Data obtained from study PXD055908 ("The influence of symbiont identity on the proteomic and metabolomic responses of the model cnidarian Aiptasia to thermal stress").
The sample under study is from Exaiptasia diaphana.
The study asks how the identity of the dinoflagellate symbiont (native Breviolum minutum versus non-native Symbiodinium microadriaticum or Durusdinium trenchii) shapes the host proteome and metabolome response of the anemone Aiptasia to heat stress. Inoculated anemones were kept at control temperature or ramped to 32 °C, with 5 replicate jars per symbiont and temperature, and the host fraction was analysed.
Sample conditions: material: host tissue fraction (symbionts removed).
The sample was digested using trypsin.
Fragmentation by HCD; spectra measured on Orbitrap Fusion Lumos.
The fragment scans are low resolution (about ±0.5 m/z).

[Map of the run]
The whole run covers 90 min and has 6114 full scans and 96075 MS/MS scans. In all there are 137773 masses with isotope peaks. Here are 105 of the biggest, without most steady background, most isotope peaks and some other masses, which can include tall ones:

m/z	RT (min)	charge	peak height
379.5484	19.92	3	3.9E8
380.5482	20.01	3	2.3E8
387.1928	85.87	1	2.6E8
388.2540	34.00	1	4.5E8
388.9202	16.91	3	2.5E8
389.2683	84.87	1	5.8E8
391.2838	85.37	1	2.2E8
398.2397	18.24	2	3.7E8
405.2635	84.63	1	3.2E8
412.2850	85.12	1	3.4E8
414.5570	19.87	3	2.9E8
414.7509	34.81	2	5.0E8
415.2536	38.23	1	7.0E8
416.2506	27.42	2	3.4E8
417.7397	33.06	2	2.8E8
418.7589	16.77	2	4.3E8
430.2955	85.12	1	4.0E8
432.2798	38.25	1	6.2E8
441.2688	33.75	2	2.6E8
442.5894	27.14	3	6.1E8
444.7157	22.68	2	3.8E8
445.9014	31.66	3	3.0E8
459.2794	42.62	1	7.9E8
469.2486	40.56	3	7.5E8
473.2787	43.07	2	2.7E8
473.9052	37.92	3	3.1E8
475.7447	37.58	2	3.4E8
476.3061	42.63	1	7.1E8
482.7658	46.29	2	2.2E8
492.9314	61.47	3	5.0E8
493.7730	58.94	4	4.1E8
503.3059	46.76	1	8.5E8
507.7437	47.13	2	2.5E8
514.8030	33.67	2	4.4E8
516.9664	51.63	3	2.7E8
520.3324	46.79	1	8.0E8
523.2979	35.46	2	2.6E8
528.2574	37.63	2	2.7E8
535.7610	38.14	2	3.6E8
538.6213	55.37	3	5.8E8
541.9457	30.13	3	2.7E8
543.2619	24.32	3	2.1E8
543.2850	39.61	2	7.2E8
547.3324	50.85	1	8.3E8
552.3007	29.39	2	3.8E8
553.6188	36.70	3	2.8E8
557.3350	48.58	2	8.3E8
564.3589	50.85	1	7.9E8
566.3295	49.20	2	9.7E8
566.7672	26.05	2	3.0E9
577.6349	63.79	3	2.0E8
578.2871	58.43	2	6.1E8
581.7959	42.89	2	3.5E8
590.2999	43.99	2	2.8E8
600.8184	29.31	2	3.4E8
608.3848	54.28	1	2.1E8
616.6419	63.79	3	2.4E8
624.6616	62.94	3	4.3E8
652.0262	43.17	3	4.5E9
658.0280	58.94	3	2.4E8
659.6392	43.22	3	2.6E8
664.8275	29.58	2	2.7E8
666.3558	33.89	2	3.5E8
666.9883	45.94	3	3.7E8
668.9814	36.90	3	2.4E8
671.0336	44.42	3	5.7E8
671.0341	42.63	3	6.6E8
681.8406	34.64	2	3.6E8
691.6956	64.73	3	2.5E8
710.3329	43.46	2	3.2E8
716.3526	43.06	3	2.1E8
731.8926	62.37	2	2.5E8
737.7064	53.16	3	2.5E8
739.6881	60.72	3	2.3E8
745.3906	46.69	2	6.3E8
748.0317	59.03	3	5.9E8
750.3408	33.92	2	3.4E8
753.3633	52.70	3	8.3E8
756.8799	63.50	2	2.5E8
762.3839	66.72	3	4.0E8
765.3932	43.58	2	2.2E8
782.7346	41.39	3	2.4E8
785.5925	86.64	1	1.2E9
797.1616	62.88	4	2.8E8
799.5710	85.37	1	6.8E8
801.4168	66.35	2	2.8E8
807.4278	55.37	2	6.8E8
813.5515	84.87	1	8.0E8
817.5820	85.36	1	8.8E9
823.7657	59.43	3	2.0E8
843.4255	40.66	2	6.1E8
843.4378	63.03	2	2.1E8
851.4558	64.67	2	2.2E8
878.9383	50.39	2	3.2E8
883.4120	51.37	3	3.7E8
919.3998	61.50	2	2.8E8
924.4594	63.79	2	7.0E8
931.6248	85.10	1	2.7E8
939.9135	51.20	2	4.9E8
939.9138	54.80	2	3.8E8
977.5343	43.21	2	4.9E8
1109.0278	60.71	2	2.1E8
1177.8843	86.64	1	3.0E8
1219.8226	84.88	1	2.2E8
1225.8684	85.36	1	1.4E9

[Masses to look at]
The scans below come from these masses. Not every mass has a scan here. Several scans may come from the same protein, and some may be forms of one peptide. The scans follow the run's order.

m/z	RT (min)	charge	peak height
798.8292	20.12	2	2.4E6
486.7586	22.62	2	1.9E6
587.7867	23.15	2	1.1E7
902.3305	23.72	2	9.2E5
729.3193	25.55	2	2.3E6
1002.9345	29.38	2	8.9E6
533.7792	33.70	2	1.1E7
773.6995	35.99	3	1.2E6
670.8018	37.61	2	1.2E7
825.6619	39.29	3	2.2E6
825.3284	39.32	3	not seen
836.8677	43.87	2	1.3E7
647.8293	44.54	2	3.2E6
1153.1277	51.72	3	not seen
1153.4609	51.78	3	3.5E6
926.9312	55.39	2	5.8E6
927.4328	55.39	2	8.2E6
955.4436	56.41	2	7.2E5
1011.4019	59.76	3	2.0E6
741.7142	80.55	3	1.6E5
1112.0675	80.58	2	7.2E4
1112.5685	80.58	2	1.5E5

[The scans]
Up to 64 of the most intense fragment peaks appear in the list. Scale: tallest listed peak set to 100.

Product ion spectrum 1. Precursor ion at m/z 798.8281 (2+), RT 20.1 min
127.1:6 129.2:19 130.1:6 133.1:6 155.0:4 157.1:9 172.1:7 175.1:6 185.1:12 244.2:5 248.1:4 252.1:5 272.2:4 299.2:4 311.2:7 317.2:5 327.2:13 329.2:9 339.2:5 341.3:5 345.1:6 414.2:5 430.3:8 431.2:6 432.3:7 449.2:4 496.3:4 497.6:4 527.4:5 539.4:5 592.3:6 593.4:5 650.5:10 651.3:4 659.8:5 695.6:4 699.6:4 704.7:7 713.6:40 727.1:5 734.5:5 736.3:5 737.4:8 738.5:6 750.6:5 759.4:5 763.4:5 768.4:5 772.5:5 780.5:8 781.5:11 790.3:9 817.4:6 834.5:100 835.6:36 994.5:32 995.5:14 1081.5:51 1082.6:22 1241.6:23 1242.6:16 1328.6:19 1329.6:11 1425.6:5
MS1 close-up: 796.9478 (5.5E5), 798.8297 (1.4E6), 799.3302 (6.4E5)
Best hit: GNPSC[+57.0215]SC[+57.0215]PSGYTGPR
Confidence: very strong
Source protein: MAM and LDL-receptor class A domain-containing protein 1-like (A0A913XHN7)
Labelled peaks:
  155.0 b2-17
  157.1 y1-18
  172.1 b2
  175.1 y1
  252.1 b3-17
  272.2 y2
  311.2 y3-18
  329.2 y3
  339.2 b4-17
  430.3 y4
  593.4 y5
  650.5 y6
  651.3 y6 13C
  713.6 y13^2
  737.4 y7
  763.4 b7
  817.4 y8-17
  834.5 y8
  835.6 y8 13C
  994.5 y9
  995.5 y9 13C
  1081.5 y10
  1082.6 y10 13C
  1241.6 y11
  1242.6 y11 13C
  1328.6 y12
  1329.6 y12 13C
  1425.6 y13

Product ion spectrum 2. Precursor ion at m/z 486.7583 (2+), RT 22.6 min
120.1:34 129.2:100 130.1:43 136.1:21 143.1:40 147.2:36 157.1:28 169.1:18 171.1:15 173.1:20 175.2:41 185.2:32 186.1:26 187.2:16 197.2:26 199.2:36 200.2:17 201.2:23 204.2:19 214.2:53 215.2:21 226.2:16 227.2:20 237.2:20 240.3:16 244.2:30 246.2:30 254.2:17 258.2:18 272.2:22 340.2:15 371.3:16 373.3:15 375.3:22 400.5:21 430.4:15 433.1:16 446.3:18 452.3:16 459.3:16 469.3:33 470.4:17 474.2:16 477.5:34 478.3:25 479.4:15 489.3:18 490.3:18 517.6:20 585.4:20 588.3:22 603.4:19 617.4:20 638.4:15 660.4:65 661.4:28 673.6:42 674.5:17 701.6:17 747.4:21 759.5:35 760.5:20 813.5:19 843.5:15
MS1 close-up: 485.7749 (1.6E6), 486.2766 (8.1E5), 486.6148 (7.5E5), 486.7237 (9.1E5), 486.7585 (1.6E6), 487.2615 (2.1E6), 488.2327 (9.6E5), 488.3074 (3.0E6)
Best hit: VNVGIDEAR
Confidence: very strong
Source protein: ATP-citrate synthase (A0A913YSN1)
Labelled peaks:
  157.1 y1-18
  175.2 y1
  197.2 b2-17
  214.2 b2
  246.2 y2
  375.3 y3
  477.5 precursor-18^2
  490.3 y4
  585.4 y5-18
  603.4 y5
  660.4 y6
  661.4 y6 13C
  759.5 y7
  760.5 y7 13C

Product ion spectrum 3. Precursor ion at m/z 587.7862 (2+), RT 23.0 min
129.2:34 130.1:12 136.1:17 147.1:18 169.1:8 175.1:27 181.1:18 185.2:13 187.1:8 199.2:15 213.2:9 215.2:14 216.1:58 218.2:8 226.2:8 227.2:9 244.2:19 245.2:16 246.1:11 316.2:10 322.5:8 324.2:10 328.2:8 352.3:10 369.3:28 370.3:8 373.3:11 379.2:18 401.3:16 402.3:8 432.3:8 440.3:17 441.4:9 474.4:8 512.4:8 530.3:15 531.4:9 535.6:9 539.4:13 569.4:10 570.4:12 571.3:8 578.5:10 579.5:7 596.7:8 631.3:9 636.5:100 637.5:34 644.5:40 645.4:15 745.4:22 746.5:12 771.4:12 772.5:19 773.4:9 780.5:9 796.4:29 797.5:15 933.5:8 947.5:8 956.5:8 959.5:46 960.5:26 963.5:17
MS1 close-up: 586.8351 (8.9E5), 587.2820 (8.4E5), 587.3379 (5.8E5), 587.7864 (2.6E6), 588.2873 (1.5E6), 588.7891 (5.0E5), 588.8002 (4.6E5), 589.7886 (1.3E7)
Best hit: SQYC[+57.0215]PVAPPR
Confidence: very strong
Source protein: MAM and LDL-receptor class A domain-containing protein 1-like (A0A913XHN7)
Labelled peaks:
  136.1 imm. Y
  175.1 y1
  199.2 b2-17
  216.1 b2
  352.3 y3-17
  369.3 y3
  370.3 y3 13C
  379.2 b3
  440.3 y4
  539.4 y5
  636.5 y6
  637.5 y6 13C
  796.4 y7
  797.5 y7 13C
  959.5 y8
  960.5 y8 13C

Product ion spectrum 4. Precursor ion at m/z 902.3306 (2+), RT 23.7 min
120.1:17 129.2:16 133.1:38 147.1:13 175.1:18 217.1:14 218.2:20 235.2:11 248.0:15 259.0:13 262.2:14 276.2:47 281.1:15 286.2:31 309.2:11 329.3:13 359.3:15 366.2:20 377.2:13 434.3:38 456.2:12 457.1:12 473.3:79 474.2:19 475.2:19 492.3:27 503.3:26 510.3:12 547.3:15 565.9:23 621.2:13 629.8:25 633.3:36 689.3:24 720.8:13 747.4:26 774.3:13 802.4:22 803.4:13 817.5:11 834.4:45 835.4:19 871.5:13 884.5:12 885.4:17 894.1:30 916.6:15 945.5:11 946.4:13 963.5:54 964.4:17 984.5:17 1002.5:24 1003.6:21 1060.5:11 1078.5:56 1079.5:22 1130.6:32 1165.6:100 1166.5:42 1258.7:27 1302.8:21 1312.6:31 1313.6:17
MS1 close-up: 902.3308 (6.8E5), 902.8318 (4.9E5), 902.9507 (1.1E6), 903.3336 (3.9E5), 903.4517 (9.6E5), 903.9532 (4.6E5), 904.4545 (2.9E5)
Best hit: DC[+57.0215]TDFSDESNC[+57.0215]PNSR
Confidence: very strong
Source protein: MAM and LDL-receptor class A domain-containing protein 1-like (A0A913XHN7)
Labelled peaks:
  120.1 imm. F
  175.1 y1
  262.2 y2
  276.2 b2
  359.3 y3-17 or b3-18
  377.2 b3
  473.3 y4
  492.3 b4
  621.2 b5-18
  633.3 y5
  747.4 y6
  834.4 y7
  835.4 y7 13C
  945.5 y8-18
  963.5 y8
  964.4 y8 13C
  1060.5 y9-18
  1078.5 y9
  1079.5 y9 13C
  1165.6 y10
  1166.5 y10 13C
  1312.6 y11
  1313.6 y11 13C

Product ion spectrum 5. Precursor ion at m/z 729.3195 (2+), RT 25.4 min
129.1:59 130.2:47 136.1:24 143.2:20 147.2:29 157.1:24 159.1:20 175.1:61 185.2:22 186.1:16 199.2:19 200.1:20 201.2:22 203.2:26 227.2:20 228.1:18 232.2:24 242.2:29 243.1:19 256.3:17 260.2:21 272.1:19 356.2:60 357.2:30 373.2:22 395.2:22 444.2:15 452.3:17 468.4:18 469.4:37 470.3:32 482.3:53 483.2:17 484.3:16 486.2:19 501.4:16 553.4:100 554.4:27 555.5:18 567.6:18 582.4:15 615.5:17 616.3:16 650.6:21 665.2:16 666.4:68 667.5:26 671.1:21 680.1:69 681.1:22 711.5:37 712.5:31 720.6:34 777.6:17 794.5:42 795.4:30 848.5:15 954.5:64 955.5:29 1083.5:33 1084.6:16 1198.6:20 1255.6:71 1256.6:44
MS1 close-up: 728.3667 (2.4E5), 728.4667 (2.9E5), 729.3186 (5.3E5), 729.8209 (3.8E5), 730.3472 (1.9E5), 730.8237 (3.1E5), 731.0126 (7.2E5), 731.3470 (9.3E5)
Best hit: TTGDEC[+57.0215]QIASYGR
Confidence: very strong
Source protein: MAM and LDL-receptor class A domain-containing protein 1-like (A0A913XHN7)
Labelled peaks:
  136.1 imm. Y
  157.1 y1-18
  175.1 y1 or a2
  185.2 b2-18
  203.2 b2
  232.2 y2 or a3
  242.2 b3-18
  260.2 b3
  395.2 y3
  482.3 y4
  483.2 y4 13C
  486.2 b5-18
  553.4 y5
  554.4 y5 13C
  666.4 y6
  667.5 y6 13C
  720.6 precursor-18^2
  794.5 y7
  954.5 y8
  955.5 y8 13C
  1083.5 y9
  1084.6 y9 13C
  1198.6 y10
  1255.6 y11
  1256.6 y11 13C

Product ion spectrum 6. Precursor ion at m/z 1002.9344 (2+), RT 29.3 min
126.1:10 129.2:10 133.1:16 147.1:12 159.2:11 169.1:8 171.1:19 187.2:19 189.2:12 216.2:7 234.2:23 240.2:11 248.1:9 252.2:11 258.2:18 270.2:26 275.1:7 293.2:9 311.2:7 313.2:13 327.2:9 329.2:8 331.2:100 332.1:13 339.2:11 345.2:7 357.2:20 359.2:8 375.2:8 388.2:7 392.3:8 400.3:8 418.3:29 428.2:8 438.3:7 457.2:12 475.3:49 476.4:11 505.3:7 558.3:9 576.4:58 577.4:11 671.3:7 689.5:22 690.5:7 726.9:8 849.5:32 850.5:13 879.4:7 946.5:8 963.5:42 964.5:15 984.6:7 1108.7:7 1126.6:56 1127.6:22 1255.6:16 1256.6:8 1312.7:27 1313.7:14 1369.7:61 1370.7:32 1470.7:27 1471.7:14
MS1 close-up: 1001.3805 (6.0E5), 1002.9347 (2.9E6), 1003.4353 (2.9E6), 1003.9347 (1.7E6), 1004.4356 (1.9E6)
Best hit: VSTSC[+57.0215]TGGEYNC[+57.0215]LTGSPSK
Confidence: very strong
Source protein: MAM and LDL-receptor class A domain-containing protein 1-like (A0A913XHN7)
Labelled peaks:
  129.2 y1-18
  147.1 y1
  159.2 a2
  169.1 b2-18
  187.2 b2
  216.2 y2-18
  234.2 y2
  270.2 b3-18
  313.2 y3-18
  331.2 y3
  357.2 b4-18
  375.2 b4
  400.3 y4-18
  418.3 y4
  457.2 y5-18
  475.3 y5
  476.4 y5 13C
  558.3 y6-18
  576.4 y6
  577.4 y6 13C
  671.3 y7-18
  689.5 y7
  690.5 y7 13C
  726.9 y14-18^2
  849.5 y8
  850.5 y8 13C
  879.4 b9
  946.5 y9-17
  963.5 y9
  964.5 y9 13C
  1108.7 y10-18
  1126.6 y10
  1127.6 y10 13C
  1255.6 y11
  1256.6 y11 13C
  1312.7 y12
  1313.7 y12 13C
  1369.7 y13
  1370.7 y13 13C
  1470.7 y14
  1471.7 y14 13C

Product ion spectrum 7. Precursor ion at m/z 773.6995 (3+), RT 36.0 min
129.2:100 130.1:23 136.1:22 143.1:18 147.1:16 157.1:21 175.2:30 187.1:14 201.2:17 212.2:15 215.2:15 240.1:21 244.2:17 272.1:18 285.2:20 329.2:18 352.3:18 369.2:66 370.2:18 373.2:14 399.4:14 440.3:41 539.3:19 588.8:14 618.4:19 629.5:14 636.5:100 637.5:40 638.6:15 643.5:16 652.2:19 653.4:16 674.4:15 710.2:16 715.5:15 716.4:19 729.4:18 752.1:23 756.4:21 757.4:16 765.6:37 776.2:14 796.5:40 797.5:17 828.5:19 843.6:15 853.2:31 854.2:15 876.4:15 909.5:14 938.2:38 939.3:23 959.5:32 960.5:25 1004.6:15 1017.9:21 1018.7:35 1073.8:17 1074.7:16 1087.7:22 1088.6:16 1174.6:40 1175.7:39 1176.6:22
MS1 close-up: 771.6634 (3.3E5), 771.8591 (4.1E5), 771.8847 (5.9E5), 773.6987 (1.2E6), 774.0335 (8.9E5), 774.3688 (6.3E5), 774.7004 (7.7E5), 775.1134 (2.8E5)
Against scan 3, the neutral mass is about 1144.52 Da heavier. The peaks in common include scan 3's y1, y3, y4, y5, y6, y7 and y8.
Best hit: GVQC[+57.0215]GLSDAEKSQYC[+57.0215]PVAPPR
Confidence: very strong
Source protein: MAM and LDL-receptor class A domain-containing protein 1-like (A0A913XHN7)
Labelled peaks:
  129.2 a2
  136.1 imm. Y
  157.1 b2 or y1-18
  175.2 y1
  272.1 y2
  285.2 b3
  352.3 y3-17
  369.2 y3
  370.2 y3 13C
  440.3 y4
  539.3 y5
  636.5 y6
  637.5 y6 13C
  652.2 y11^2
  674.4 a7
  716.4 y12^2
  752.1 y13^2
  796.5 y7
  797.5 y7 13C
  853.2 y15^2
  909.5 y16^2
  938.2 y17^2
  959.5 y8
  960.5 y8 13C
  1017.9 y18^2
  1087.7 y9
  1088.6 y9 13C
  1174.6 y10

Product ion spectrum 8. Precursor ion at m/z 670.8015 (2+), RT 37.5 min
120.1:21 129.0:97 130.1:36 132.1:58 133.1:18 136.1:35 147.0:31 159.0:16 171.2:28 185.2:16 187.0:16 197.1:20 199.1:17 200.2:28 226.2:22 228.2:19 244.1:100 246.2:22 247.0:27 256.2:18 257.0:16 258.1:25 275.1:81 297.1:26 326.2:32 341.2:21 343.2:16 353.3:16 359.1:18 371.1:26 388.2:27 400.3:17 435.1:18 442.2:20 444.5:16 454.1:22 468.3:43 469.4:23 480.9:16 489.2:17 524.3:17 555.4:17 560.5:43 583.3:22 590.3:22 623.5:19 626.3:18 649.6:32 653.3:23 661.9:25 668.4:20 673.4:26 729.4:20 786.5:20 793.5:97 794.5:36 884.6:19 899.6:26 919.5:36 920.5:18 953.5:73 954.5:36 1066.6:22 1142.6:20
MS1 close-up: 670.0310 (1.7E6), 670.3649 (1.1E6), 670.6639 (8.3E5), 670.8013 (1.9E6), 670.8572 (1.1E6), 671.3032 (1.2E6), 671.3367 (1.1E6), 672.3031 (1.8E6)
Best hit: NC[+57.0215]IC[+57.0215]PLDYTGK
Confidence: very strong
Source protein: MAM and LDL-receptor class A domain-containing protein 1-like (A0A913XHN7)
Labelled peaks:
  136.1 imm. Y
  147.0 y1
  258.1 b2-17
  275.1 b2
  371.1 b3-17
  388.2 b3
  468.3 y4
  583.3 y5
  661.9 precursor-18^2
  793.5 y7
  794.5 y7 13C
  953.5 y8
  954.5 y8 13C
  1066.6 y9

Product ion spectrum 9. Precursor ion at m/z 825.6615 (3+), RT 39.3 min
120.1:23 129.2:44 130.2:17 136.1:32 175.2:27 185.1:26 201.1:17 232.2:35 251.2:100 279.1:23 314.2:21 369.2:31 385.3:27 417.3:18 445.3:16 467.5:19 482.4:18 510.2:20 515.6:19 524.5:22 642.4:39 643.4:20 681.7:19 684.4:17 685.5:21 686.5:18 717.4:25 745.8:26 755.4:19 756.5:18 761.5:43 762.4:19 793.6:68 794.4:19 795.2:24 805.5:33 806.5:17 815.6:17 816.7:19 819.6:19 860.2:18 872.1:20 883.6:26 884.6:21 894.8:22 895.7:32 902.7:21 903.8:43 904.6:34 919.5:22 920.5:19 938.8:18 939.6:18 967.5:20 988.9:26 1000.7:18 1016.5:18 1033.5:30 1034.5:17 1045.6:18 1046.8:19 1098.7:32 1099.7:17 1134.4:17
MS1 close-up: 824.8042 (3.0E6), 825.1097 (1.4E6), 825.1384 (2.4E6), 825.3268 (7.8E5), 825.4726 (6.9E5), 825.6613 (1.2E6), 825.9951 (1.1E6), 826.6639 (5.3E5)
Best hit: DYSDEVHC[+57.0215]GAC[+57.0215]FNNYC[+57.0215]LHGR picked at isotope +1
Confidence: very strong
Source protein: MAM and LDL-receptor class A domain-containing protein 1-like (A0A913XHN7)
Labelled peaks:
  120.1 imm. F
  136.1 imm. Y
  175.2 y1
  185.1 y3^2
  232.2 y2
  251.2 a2
  279.1 b2
  369.2 y3
  482.4 y4
  642.4 y5
  643.4 y5 13C
  805.5 y6
  806.5 y6 13C
  819.6 precursor-18^3
  883.6 y14^2
  919.5 y7
  1016.5 y8-17
  1033.5 y8
  1034.5 y8 13C
  1098.7 y18^2
  1134.4 b10

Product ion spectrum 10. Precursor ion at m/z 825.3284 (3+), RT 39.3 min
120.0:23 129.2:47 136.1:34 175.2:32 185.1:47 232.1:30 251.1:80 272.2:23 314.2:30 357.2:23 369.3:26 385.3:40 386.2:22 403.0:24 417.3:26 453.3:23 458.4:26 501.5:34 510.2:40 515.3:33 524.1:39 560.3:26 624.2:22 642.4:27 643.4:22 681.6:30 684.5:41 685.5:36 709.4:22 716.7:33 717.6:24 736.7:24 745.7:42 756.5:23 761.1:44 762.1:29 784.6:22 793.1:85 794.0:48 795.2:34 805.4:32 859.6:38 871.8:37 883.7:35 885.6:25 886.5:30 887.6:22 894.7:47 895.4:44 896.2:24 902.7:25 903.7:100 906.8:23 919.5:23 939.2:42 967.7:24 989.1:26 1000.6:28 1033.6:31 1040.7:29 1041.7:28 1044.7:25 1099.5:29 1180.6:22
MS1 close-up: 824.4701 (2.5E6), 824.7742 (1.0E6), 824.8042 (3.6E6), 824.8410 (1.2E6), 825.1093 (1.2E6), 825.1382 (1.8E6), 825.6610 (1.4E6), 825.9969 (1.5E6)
Best hit: DYSDEVHC[+57.0215]GAC[+57.0215]FNNYC[+57.0215]LHGR
Confidence: strong
Source protein: MAM and LDL-receptor class A domain-containing protein 1-like (A0A913XHN7)
Labelled peaks:
  120.0 imm. F
  136.1 imm. Y
  175.2 y1
  185.1 y3^2
  232.1 y2
  251.1 a2
  369.3 y3
  453.3 a4
  624.2 y5-18
  642.4 y5
  709.4 b6
  805.4 y6
  883.7 y14^2
  919.5 y7
  1033.6 y8
  1180.6 y9

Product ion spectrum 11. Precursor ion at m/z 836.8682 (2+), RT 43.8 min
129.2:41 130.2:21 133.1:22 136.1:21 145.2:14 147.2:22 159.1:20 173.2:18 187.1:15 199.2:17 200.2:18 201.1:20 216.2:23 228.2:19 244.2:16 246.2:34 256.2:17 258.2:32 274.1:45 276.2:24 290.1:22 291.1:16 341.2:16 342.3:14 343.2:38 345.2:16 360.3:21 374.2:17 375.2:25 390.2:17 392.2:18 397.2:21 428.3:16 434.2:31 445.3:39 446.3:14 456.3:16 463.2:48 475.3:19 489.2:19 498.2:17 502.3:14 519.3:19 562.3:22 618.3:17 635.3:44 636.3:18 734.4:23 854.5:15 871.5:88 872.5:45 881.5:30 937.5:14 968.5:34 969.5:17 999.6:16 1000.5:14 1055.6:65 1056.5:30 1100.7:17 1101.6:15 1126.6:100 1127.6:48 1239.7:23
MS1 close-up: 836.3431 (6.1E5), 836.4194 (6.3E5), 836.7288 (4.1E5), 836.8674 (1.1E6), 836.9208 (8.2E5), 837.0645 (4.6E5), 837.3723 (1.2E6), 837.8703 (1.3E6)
Best hit: SGEC[+57.0215]IASSFVC[+57.0215]DNVK
Confidence: very strong
Source protein: MAM and LDL-receptor class A domain-containing protein 1-like (A0A913XHN7)
Labelled peaks:
  129.2 y1-18
  145.2 b2
  147.2 y1
  228.2 y2-18
  246.2 a3 or y2
  256.2 b3-18
  274.1 b3
  343.2 y3-17
  360.3 y3
  434.2 b4
  475.3 y4
  519.3 a5
  618.3 b6
  635.3 y5
  636.3 y5 13C
  734.4 y6
  881.5 y7
  968.5 y8
  969.5 y8 13C
  1055.6 y9
  1056.5 y9 13C
  1126.6 y10
  1127.6 y10 13C
  1239.7 y11

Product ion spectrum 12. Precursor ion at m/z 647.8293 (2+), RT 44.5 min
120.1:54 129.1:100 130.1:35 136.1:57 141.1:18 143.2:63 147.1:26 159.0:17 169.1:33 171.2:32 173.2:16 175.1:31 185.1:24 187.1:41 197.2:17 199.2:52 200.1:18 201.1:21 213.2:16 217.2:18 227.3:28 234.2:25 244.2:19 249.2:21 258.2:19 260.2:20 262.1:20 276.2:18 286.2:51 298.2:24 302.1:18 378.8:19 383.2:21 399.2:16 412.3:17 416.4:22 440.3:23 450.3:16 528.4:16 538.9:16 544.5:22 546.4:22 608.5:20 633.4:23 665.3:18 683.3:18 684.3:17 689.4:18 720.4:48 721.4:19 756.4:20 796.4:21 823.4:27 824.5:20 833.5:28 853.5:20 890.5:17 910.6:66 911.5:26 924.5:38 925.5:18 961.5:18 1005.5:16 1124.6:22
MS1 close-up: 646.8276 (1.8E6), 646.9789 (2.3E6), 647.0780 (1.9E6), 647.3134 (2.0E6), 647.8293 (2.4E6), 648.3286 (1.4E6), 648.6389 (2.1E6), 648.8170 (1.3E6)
Best hit: GLDVSYEDGVIK
Confidence: strong
Source protein: Ferric-chelate reductase 1 (A0A913WVH5)
Labelled peaks:
  129.1 y1-18
  136.1 imm. Y
  143.2 a2
  147.1 y1
  171.2 b2
  258.2 a3
  260.2 y2
  286.2 b3
  412.3 y7^2
  416.4 y4
  823.4 y7
  910.6 y8
  911.5 y8 13C
  1124.6 y10

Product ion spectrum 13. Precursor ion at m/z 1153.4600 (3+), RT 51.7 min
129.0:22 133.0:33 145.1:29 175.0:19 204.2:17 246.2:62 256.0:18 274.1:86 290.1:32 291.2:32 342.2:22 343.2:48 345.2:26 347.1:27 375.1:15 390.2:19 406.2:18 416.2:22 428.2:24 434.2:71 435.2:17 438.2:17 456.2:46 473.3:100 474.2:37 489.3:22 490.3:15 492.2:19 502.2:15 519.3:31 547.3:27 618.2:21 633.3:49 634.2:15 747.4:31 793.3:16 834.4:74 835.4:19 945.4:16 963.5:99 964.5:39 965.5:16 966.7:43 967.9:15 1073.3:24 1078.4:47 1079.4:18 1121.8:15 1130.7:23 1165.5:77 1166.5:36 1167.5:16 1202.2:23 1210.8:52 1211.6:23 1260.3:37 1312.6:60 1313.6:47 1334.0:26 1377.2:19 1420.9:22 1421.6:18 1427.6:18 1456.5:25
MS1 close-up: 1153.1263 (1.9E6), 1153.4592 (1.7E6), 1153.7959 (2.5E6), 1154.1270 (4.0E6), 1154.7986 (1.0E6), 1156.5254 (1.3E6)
Best hit: SGEC[+57.0215]IASSFVC[+57.0215]DNVKDC[+57.0215]TDFSDESNC[+57.0215]PNSR picked at isotope +1
Confidence: strong
Runners-up: SGEC[+57.0215]IASSFVC[+57.0215]DN[+0.9840]VKDC[+57.0215]TDFSDESNC[+57.0215]PNSR [very weak]
The 1 Da shift has two readings: isotope or deamidation.
Source protein: MAM and LDL-receptor class A domain-containing protein 1-like (A0A913XHN7)
Labelled peaks (best match):
  145.1 b2
  175.0 y1
  246.2 a3
  274.1 b3
  416.2 b4-18
  434.2 b4
  435.2 b4 13C
  456.2 y4-17
  473.3 y4
  474.2 y4 13C
  547.3 b5
  618.2 b6
  633.3 y5
  634.2 y5 13C
  747.4 y6
  834.4 y7
  835.4 y7 13C
  945.4 y8-18
  963.5 y8
  964.5 y8 13C
  966.7 y16^2
  1073.3 b19^2 or y18^2
  1078.4 y9
  1079.4 y9 13C
  1130.7 y19^2
  1165.5 y10
  1166.5 y10 13C
  1210.8 y20^2
  1260.3 y21^2
  1312.6 y11
  1334.0 y22^2
  1377.2 y23^2
  1420.9 y24^2
  1427.6 y12 or b13
  1456.5 y25^2

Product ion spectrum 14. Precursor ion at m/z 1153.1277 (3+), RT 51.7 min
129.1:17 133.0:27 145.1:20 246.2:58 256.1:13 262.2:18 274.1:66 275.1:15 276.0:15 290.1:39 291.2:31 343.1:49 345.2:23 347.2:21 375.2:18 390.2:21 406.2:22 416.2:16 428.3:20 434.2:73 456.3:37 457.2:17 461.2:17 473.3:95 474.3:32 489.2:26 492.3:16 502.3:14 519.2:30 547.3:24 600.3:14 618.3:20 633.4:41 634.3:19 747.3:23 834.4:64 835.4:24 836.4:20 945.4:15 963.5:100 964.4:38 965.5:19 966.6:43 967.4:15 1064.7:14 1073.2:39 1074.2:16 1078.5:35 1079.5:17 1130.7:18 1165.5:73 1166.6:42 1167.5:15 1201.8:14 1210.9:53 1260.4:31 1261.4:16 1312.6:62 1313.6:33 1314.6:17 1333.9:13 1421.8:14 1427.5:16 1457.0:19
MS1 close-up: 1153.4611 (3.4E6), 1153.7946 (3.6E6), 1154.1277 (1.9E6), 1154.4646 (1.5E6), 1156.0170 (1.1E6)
Relative to scan 4, this peptide measures about 1653.71 Da heavier. The peaks in common include that scan's y4, y5, y6, y7, y8, y9, y10 and y11.
Best hit: SGEC[+57.0215]IASSFVC[+57.0215]DNVKDC[+57.0215]TDFSDESNC[+57.0215]PNSR
Confidence: very strong
Source protein: MAM and LDL-receptor class A domain-containing protein 1-like (A0A913XHN7)
Labelled peaks:
  145.1 b2
  246.2 a3
  256.1 b3-18
  262.2 y2
  274.1 b3
  406.2 a4
  416.2 b4-18
  434.2 b4
  456.3 y4-17
  473.3 y4
  474.3 y4 13C
  519.2 a5
  547.3 b5
  600.3 b6-18
  618.3 b6
  633.4 y5
  634.3 y5 13C
  747.3 y6
  834.4 y7
  835.4 y7 13C
  945.4 y8-18
  963.5 y8
  964.4 y8 13C
  966.6 y16^2
  1064.7 b19-18^2 or y18-17^2
  1073.2 y18^2
  1078.5 y9
  1079.5 y9 13C
  1130.7 y19^2
  1165.5 y10
  1166.6 y10 13C
  1210.9 y20^2
  1260.4 y21^2
  1312.6 y11
  1333.9 y22^2
  1427.5 y12 or b13

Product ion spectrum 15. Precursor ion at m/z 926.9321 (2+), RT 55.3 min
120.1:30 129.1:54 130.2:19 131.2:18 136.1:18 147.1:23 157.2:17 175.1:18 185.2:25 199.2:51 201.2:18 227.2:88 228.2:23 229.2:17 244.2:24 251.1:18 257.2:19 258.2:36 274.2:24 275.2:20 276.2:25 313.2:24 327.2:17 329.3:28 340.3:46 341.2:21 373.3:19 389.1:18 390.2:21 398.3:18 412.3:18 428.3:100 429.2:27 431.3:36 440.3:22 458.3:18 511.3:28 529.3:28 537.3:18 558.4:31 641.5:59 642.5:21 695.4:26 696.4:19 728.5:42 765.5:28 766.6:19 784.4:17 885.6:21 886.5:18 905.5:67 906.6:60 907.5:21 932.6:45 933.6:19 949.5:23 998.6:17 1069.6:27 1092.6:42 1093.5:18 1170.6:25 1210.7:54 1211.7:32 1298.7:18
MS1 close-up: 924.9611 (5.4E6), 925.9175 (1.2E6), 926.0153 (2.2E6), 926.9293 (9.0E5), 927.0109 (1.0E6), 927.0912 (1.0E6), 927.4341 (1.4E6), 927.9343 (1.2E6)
Best hit: IC[+57.0215]DGSDLC[+57.0215]GFSPLGVQK
Confidence: very strong
Source protein: MAM and LDL-receptor class A domain-containing protein 1-like (A0A913XHN7)
Labelled peaks:
  120.1 imm. F
  129.1 y1-18
  147.1 y1
  257.2 y2-18
  258.2 y2-17
  274.2 b2
  389.1 b3
  428.3 b4-18
  429.2 b4-18 13C
  431.3 y4
  641.5 y6
  642.5 y6 13C
  728.5 y7
  932.6 y9
  933.6 y9 13C
  1092.6 y10
  1093.5 y10 13C

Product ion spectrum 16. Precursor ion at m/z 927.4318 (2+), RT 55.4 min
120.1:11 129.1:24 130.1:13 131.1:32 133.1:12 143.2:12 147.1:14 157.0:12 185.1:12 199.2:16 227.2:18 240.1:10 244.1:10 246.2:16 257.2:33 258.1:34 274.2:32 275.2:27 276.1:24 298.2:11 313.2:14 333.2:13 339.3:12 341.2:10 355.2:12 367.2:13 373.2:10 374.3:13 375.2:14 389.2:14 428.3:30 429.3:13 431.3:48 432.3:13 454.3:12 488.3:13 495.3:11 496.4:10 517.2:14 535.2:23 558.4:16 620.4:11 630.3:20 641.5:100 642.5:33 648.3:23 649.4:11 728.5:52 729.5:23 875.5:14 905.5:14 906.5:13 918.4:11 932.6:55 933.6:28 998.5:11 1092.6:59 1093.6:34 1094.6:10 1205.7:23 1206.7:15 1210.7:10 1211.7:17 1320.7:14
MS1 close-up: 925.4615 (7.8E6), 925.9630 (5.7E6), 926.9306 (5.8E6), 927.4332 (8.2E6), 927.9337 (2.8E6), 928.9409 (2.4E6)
Best hit: IC[+57.0215]DGSDLC[+57.0215]GFSPLGVQK picked at isotope +1
Confidence: very strong
Source protein: MAM and LDL-receptor class A domain-containing protein 1-like (A0A913XHN7)
Labelled peaks:
  120.1 imm. F
  129.1 y1-18
  147.1 y1
  246.2 a2
  257.2 y2-18
  258.1 y2-17
  274.2 b2
  374.3 y3
  389.2 b3
  428.3 b4-18
  431.3 y4
  432.3 y4 13C
  620.4 a6
  630.3 b6-18
  641.5 y6
  642.5 y6 13C
  648.3 b6
  649.4 b6 13C
  728.5 y7
  729.5 y7 13C
  875.5 y8
  932.6 y9
  933.6 y9 13C
  1092.6 y10
  1093.6 y10 13C
  1205.7 y11
  1206.7 y11 13C
  1320.7 y12

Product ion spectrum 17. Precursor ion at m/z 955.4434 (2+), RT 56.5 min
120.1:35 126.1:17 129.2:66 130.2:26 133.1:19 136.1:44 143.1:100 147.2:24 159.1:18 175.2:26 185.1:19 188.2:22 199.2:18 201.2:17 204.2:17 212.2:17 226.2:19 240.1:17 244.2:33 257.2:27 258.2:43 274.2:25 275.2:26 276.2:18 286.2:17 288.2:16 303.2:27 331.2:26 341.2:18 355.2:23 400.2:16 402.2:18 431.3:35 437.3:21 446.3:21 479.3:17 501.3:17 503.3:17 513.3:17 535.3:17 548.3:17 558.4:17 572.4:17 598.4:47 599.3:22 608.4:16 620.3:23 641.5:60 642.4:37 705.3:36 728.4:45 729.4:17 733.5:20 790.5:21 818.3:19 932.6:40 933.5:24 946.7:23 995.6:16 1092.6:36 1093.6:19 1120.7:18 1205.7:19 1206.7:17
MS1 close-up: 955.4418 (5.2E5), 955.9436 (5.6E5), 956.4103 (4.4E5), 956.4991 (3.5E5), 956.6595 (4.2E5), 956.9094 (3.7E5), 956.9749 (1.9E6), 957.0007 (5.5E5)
Against scan 15, the neutral mass is about 57.02 Da heavier. Shared peaks include that scan's y1, y4, y6, y7, y9 and y10. Shifted by that mass: scan 15's b2 to 331.2, b3 to 446.3.
Best hit: [+57.0215]-IC[+57.0215]DGSDLC[+57.0215]GFSPLGVQK
Confidence: strong
Source protein: MAM and LDL-receptor class A domain-containing protein 1-like (A0A913XHN7)
Labelled peaks:
  120.1 imm. F
  129.2 y1-18
  143.1 a1
  147.2 y1
  257.2 y2-18
  258.2 y2-17
  275.2 y2
  303.2 a2
  331.2 b2
  431.3 y4
  446.3 b3
  503.3 b4
  572.4 b5-18
  641.5 y6
  705.3 b6
  728.4 y7
  729.4 y7 13C
  790.5 y15^2 or a7
  818.3 b7
  932.6 y9
  933.5 y9 13C
  946.7 precursor-18^2
  1092.6 y10
  1093.6 y10 13C
  1205.7 y11
  1206.7 y11 13C

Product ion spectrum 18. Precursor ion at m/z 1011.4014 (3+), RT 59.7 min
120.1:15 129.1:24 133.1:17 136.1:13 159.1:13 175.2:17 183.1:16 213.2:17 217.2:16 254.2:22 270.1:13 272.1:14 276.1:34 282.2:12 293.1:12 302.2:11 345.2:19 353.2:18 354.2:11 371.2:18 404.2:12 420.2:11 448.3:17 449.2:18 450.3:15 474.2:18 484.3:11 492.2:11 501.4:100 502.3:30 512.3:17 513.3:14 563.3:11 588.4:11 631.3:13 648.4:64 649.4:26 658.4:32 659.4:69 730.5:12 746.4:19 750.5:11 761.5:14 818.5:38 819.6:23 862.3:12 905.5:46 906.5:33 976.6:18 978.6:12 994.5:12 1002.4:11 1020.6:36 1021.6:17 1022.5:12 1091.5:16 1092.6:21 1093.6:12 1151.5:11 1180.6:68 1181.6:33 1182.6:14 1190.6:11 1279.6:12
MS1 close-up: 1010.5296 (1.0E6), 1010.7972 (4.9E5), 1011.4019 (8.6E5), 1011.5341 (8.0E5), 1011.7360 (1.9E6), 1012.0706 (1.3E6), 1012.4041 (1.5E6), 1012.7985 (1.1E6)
Best hit: DC[+57.0215]SEPLC[+57.0215]C[+57.0215]GASC[+57.0215]SGPDVC[+57.0215]DSGIFPGATR
Confidence: very strong
Source protein: MAM and LDL-receptor class A domain-containing protein 1-like (A0A913XHN7)
Labelled peaks:
  120.1 imm. F
  175.2 y1
  276.1 b2 or y2
  345.2 b3-18
  404.2 y4
  474.2 b4-18
  484.3 y5-17
  492.2 b4
  501.4 y5
  502.3 y5 13C
  648.4 y6
  649.4 y6 13C
  746.4 y14^2
  761.5 y7
  818.5 y8
  819.6 y8 13C
  862.3 b7
  905.5 y9
  906.5 y9 13C
  1020.6 y10
  1021.6 y10 13C
  1180.6 y11
  1181.6 y11 13C
  1279.6 y12

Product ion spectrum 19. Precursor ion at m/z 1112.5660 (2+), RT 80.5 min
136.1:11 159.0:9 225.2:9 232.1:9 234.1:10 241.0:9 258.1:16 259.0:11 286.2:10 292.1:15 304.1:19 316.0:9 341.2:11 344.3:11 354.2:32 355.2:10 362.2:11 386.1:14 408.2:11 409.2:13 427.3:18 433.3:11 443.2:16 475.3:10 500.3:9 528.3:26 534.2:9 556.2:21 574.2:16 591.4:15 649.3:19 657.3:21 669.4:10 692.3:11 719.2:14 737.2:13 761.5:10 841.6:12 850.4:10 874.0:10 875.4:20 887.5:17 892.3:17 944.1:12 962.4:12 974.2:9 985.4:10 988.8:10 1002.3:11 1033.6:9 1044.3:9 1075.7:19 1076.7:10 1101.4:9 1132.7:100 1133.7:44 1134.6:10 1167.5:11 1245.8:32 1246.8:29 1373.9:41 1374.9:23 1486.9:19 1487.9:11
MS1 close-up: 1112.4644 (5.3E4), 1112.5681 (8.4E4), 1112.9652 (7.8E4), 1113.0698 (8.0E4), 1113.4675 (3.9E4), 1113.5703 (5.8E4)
Best hit: EEADEYIQIGSLNGLFVLGR picked at isotope +1
Confidence: very strong
Source protein: ATP-citrate synthase (A0A913YSN1)
Labelled peaks:
  136.1 imm. Y
  232.1 y2
  241.0 b2-18
  427.3 y4-17 or b4-18
  556.2 b5-18
  574.2 b5
  591.4 y5
  719.2 b6-18
  737.2 b6
  761.5 y7
  850.4 b7
  1075.7 y10
  1076.7 y10 13C
  1132.7 y11
  1133.7 y11 13C
  1245.8 y12
  1246.8 y12 13C
  1373.9 y13
  1374.9 y13 13C
  1486.9 y14
  1487.9 y14 13C

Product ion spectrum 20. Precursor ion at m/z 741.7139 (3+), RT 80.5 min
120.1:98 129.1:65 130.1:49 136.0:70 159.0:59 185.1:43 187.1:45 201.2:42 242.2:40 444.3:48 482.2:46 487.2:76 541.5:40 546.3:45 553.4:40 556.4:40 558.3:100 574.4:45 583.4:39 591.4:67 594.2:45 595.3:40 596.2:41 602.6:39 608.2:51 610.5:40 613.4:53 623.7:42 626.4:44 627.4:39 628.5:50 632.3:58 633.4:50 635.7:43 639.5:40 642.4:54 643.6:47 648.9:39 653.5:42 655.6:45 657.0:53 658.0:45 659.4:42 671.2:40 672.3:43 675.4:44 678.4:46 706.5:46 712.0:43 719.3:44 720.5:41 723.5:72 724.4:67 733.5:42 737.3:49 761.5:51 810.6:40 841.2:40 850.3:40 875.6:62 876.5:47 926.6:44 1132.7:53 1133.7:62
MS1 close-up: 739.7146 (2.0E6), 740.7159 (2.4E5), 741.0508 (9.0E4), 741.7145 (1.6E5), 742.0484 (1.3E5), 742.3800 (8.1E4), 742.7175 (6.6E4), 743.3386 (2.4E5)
Best hit: EEADEYIQIGSLNGLFVLGR
Confidence: strong
Source protein: ATP-citrate synthase (A0A913YSN1)
Labelled peaks:
  120.1 imm. F
  136.0 imm. Y
  444.3 y4
  591.4 y5
  623.7 y12^2
  737.3 b6
  761.5 y7
  850.3 b7
  875.6 y8
  1132.7 y11

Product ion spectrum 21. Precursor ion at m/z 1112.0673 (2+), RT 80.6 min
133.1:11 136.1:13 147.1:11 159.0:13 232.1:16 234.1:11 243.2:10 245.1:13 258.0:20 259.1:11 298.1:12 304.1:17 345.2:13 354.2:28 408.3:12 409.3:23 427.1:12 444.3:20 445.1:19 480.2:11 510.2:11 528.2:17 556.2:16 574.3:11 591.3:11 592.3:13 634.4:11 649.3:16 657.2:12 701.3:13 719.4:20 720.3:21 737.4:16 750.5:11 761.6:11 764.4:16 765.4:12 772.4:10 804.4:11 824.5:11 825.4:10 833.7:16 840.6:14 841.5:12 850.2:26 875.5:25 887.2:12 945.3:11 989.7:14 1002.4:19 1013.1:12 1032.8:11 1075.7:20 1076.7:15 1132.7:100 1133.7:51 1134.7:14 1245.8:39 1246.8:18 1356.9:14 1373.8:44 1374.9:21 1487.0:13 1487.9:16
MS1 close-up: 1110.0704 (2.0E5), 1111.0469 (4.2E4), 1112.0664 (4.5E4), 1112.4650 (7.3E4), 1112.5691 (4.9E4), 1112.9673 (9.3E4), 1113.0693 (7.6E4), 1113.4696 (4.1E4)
The same neutral mass as scan 20, at another charge and at about the same time. The peaks in common include scan 20's b6, b7, y4, y5, y7, y8 and y11.
Best hit: EEADEYIQIGSLNGLFVLGR
Confidence: very strong
Source protein: ATP-citrate synthase (A0A913YSN1)
Labelled peaks:
  136.1 imm. Y
  232.1 y2
  259.1 b2
  345.2 y3
  427.1 b4-18
  444.3 y4
  445.1 b4
  556.2 b5-18
  574.3 y5-17 or b5
  591.3 y5
  737.4 b6
  761.6 y7
  850.2 b7
  875.5 y8
  1075.7 y10
  1076.7 y10 13C
  1132.7 y11
  1133.7 y11 13C
  1245.8 y12
  1246.8 y12 13C
  1373.8 y13
  1374.9 y13 13C
  1487.0 y14

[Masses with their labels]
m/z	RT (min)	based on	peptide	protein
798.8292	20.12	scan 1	GNPSC[+57.0215]SC[+57.0215]PSGYTGPR	MAM and LDL-receptor class A domain-containing protein 1-like (A0A913XHN7)
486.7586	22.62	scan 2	VNVGIDEAR	ATP-citrate synthase (A0A913YSN1)
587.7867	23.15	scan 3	SQYC[+57.0215]PVAPPR	MAM and LDL-receptor class A domain-containing protein 1-like (A0A913XHN7)
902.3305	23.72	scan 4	DC[+57.0215]TDFSDESNC[+57.0215]PNSR	MAM and LDL-receptor class A domain-containing protein 1-like (A0A913XHN7)
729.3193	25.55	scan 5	TTGDEC[+57.0215]QIASYGR	MAM and LDL-receptor class A domain-containing protein 1-like (A0A913XHN7)
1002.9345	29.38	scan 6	VSTSC[+57.0215]TGGEYNC[+57.0215]LTGSPSK	MAM and LDL-receptor class A domain-containing protein 1-like (A0A913XHN7)
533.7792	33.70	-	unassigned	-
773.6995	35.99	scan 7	GVQC[+57.0215]GLSDAEKSQYC[+57.0215]PVAPPR	MAM and LDL-receptor class A domain-containing protein 1-like (A0A913XHN7)
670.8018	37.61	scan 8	NC[+57.0215]IC[+57.0215]PLDYTGK	MAM and LDL-receptor class A domain-containing protein 1-like (A0A913XHN7)
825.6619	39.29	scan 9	DYSDEVHC[+57.0215]GAC[+57.0215]FNNYC[+57.0215]LHGR picked at isotope +1	MAM and LDL-receptor class A domain-containing protein 1-like (A0A913XHN7)
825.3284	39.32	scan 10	DYSDEVHC[+57.0215]GAC[+57.0215]FNNYC[+57.0215]LHGR	MAM and LDL-receptor class A domain-containing protein 1-like (A0A913XHN7)
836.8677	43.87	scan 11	SGEC[+57.0215]IASSFVC[+57.0215]DNVK	MAM and LDL-receptor class A domain-containing protein 1-like (A0A913XHN7)
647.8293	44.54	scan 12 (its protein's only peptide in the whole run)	GLDVSYEDGVIK	Ferric-chelate reductase 1 (A0A913WVH5) (rests on one peptide)
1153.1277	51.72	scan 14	SGEC[+57.0215]IASSFVC[+57.0215]DNVKDC[+57.0215]TDFSDESNC[+57.0215]PNSR	MAM and LDL-receptor class A domain-containing protein 1-like (A0A913XHN7)
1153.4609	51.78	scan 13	SGEC[+57.0215]IASSFVC[+57.0215]DNVKDC[+57.0215]TDFSDESNC[+57.0215]PNSR picked at isotope +1	MAM and LDL-receptor class A domain-containing protein 1-like (A0A913XHN7)
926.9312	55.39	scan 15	IC[+57.0215]DGSDLC[+57.0215]GFSPLGVQK	MAM and LDL-receptor class A domain-containing protein 1-like (A0A913XHN7)
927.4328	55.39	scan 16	IC[+57.0215]DGSDLC[+57.0215]GFSPLGVQK picked at isotope +1	MAM and LDL-receptor class A domain-containing protein 1-like (A0A913XHN7)
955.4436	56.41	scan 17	[+57.0215]-IC[+57.0215]DGSDLC[+57.0215]GFSPLGVQK	MAM and LDL-receptor class A domain-containing protein 1-like (A0A913XHN7)
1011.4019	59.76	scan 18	DC[+57.0215]SEPLC[+57.0215]C[+57.0215]GASC[+57.0215]SGPDVC[+57.0215]DSGIFPGATR	MAM and LDL-receptor class A domain-containing protein 1-like (A0A913XHN7)
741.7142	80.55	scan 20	EEADEYIQIGSLNGLFVLGR	ATP-citrate synthase (A0A913YSN1)
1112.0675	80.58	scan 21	EEADEYIQIGSLNGLFVLGR	ATP-citrate synthase (A0A913YSN1)
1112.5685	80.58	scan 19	EEADEYIQIGSLNGLFVLGR picked at isotope +1	ATP-citrate synthase (A0A913YSN1)

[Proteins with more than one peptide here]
- Scans 1, 3, 4, 5, 6, 7, 8, 9, 10, 11, 13, 14, 15, 16, 17 and 18: 12 peptides of MAM and LDL-receptor class A domain-containing protein 1-like (A0A913XHN7). These scans cover residues 6142-6154, 6189-6216, 6438-6467, 6496-6515, 6603-6617, 6640-6656, 6683-6693, 6699-6717 and 6811-6831 of its 6965 residues.
- Scans 2, 19, 20 and 21: 2 peptides of ATP-citrate synthase (A0A913YSN1). These scans cover residues 72-80 and 1031-1050 of its 1090 residues.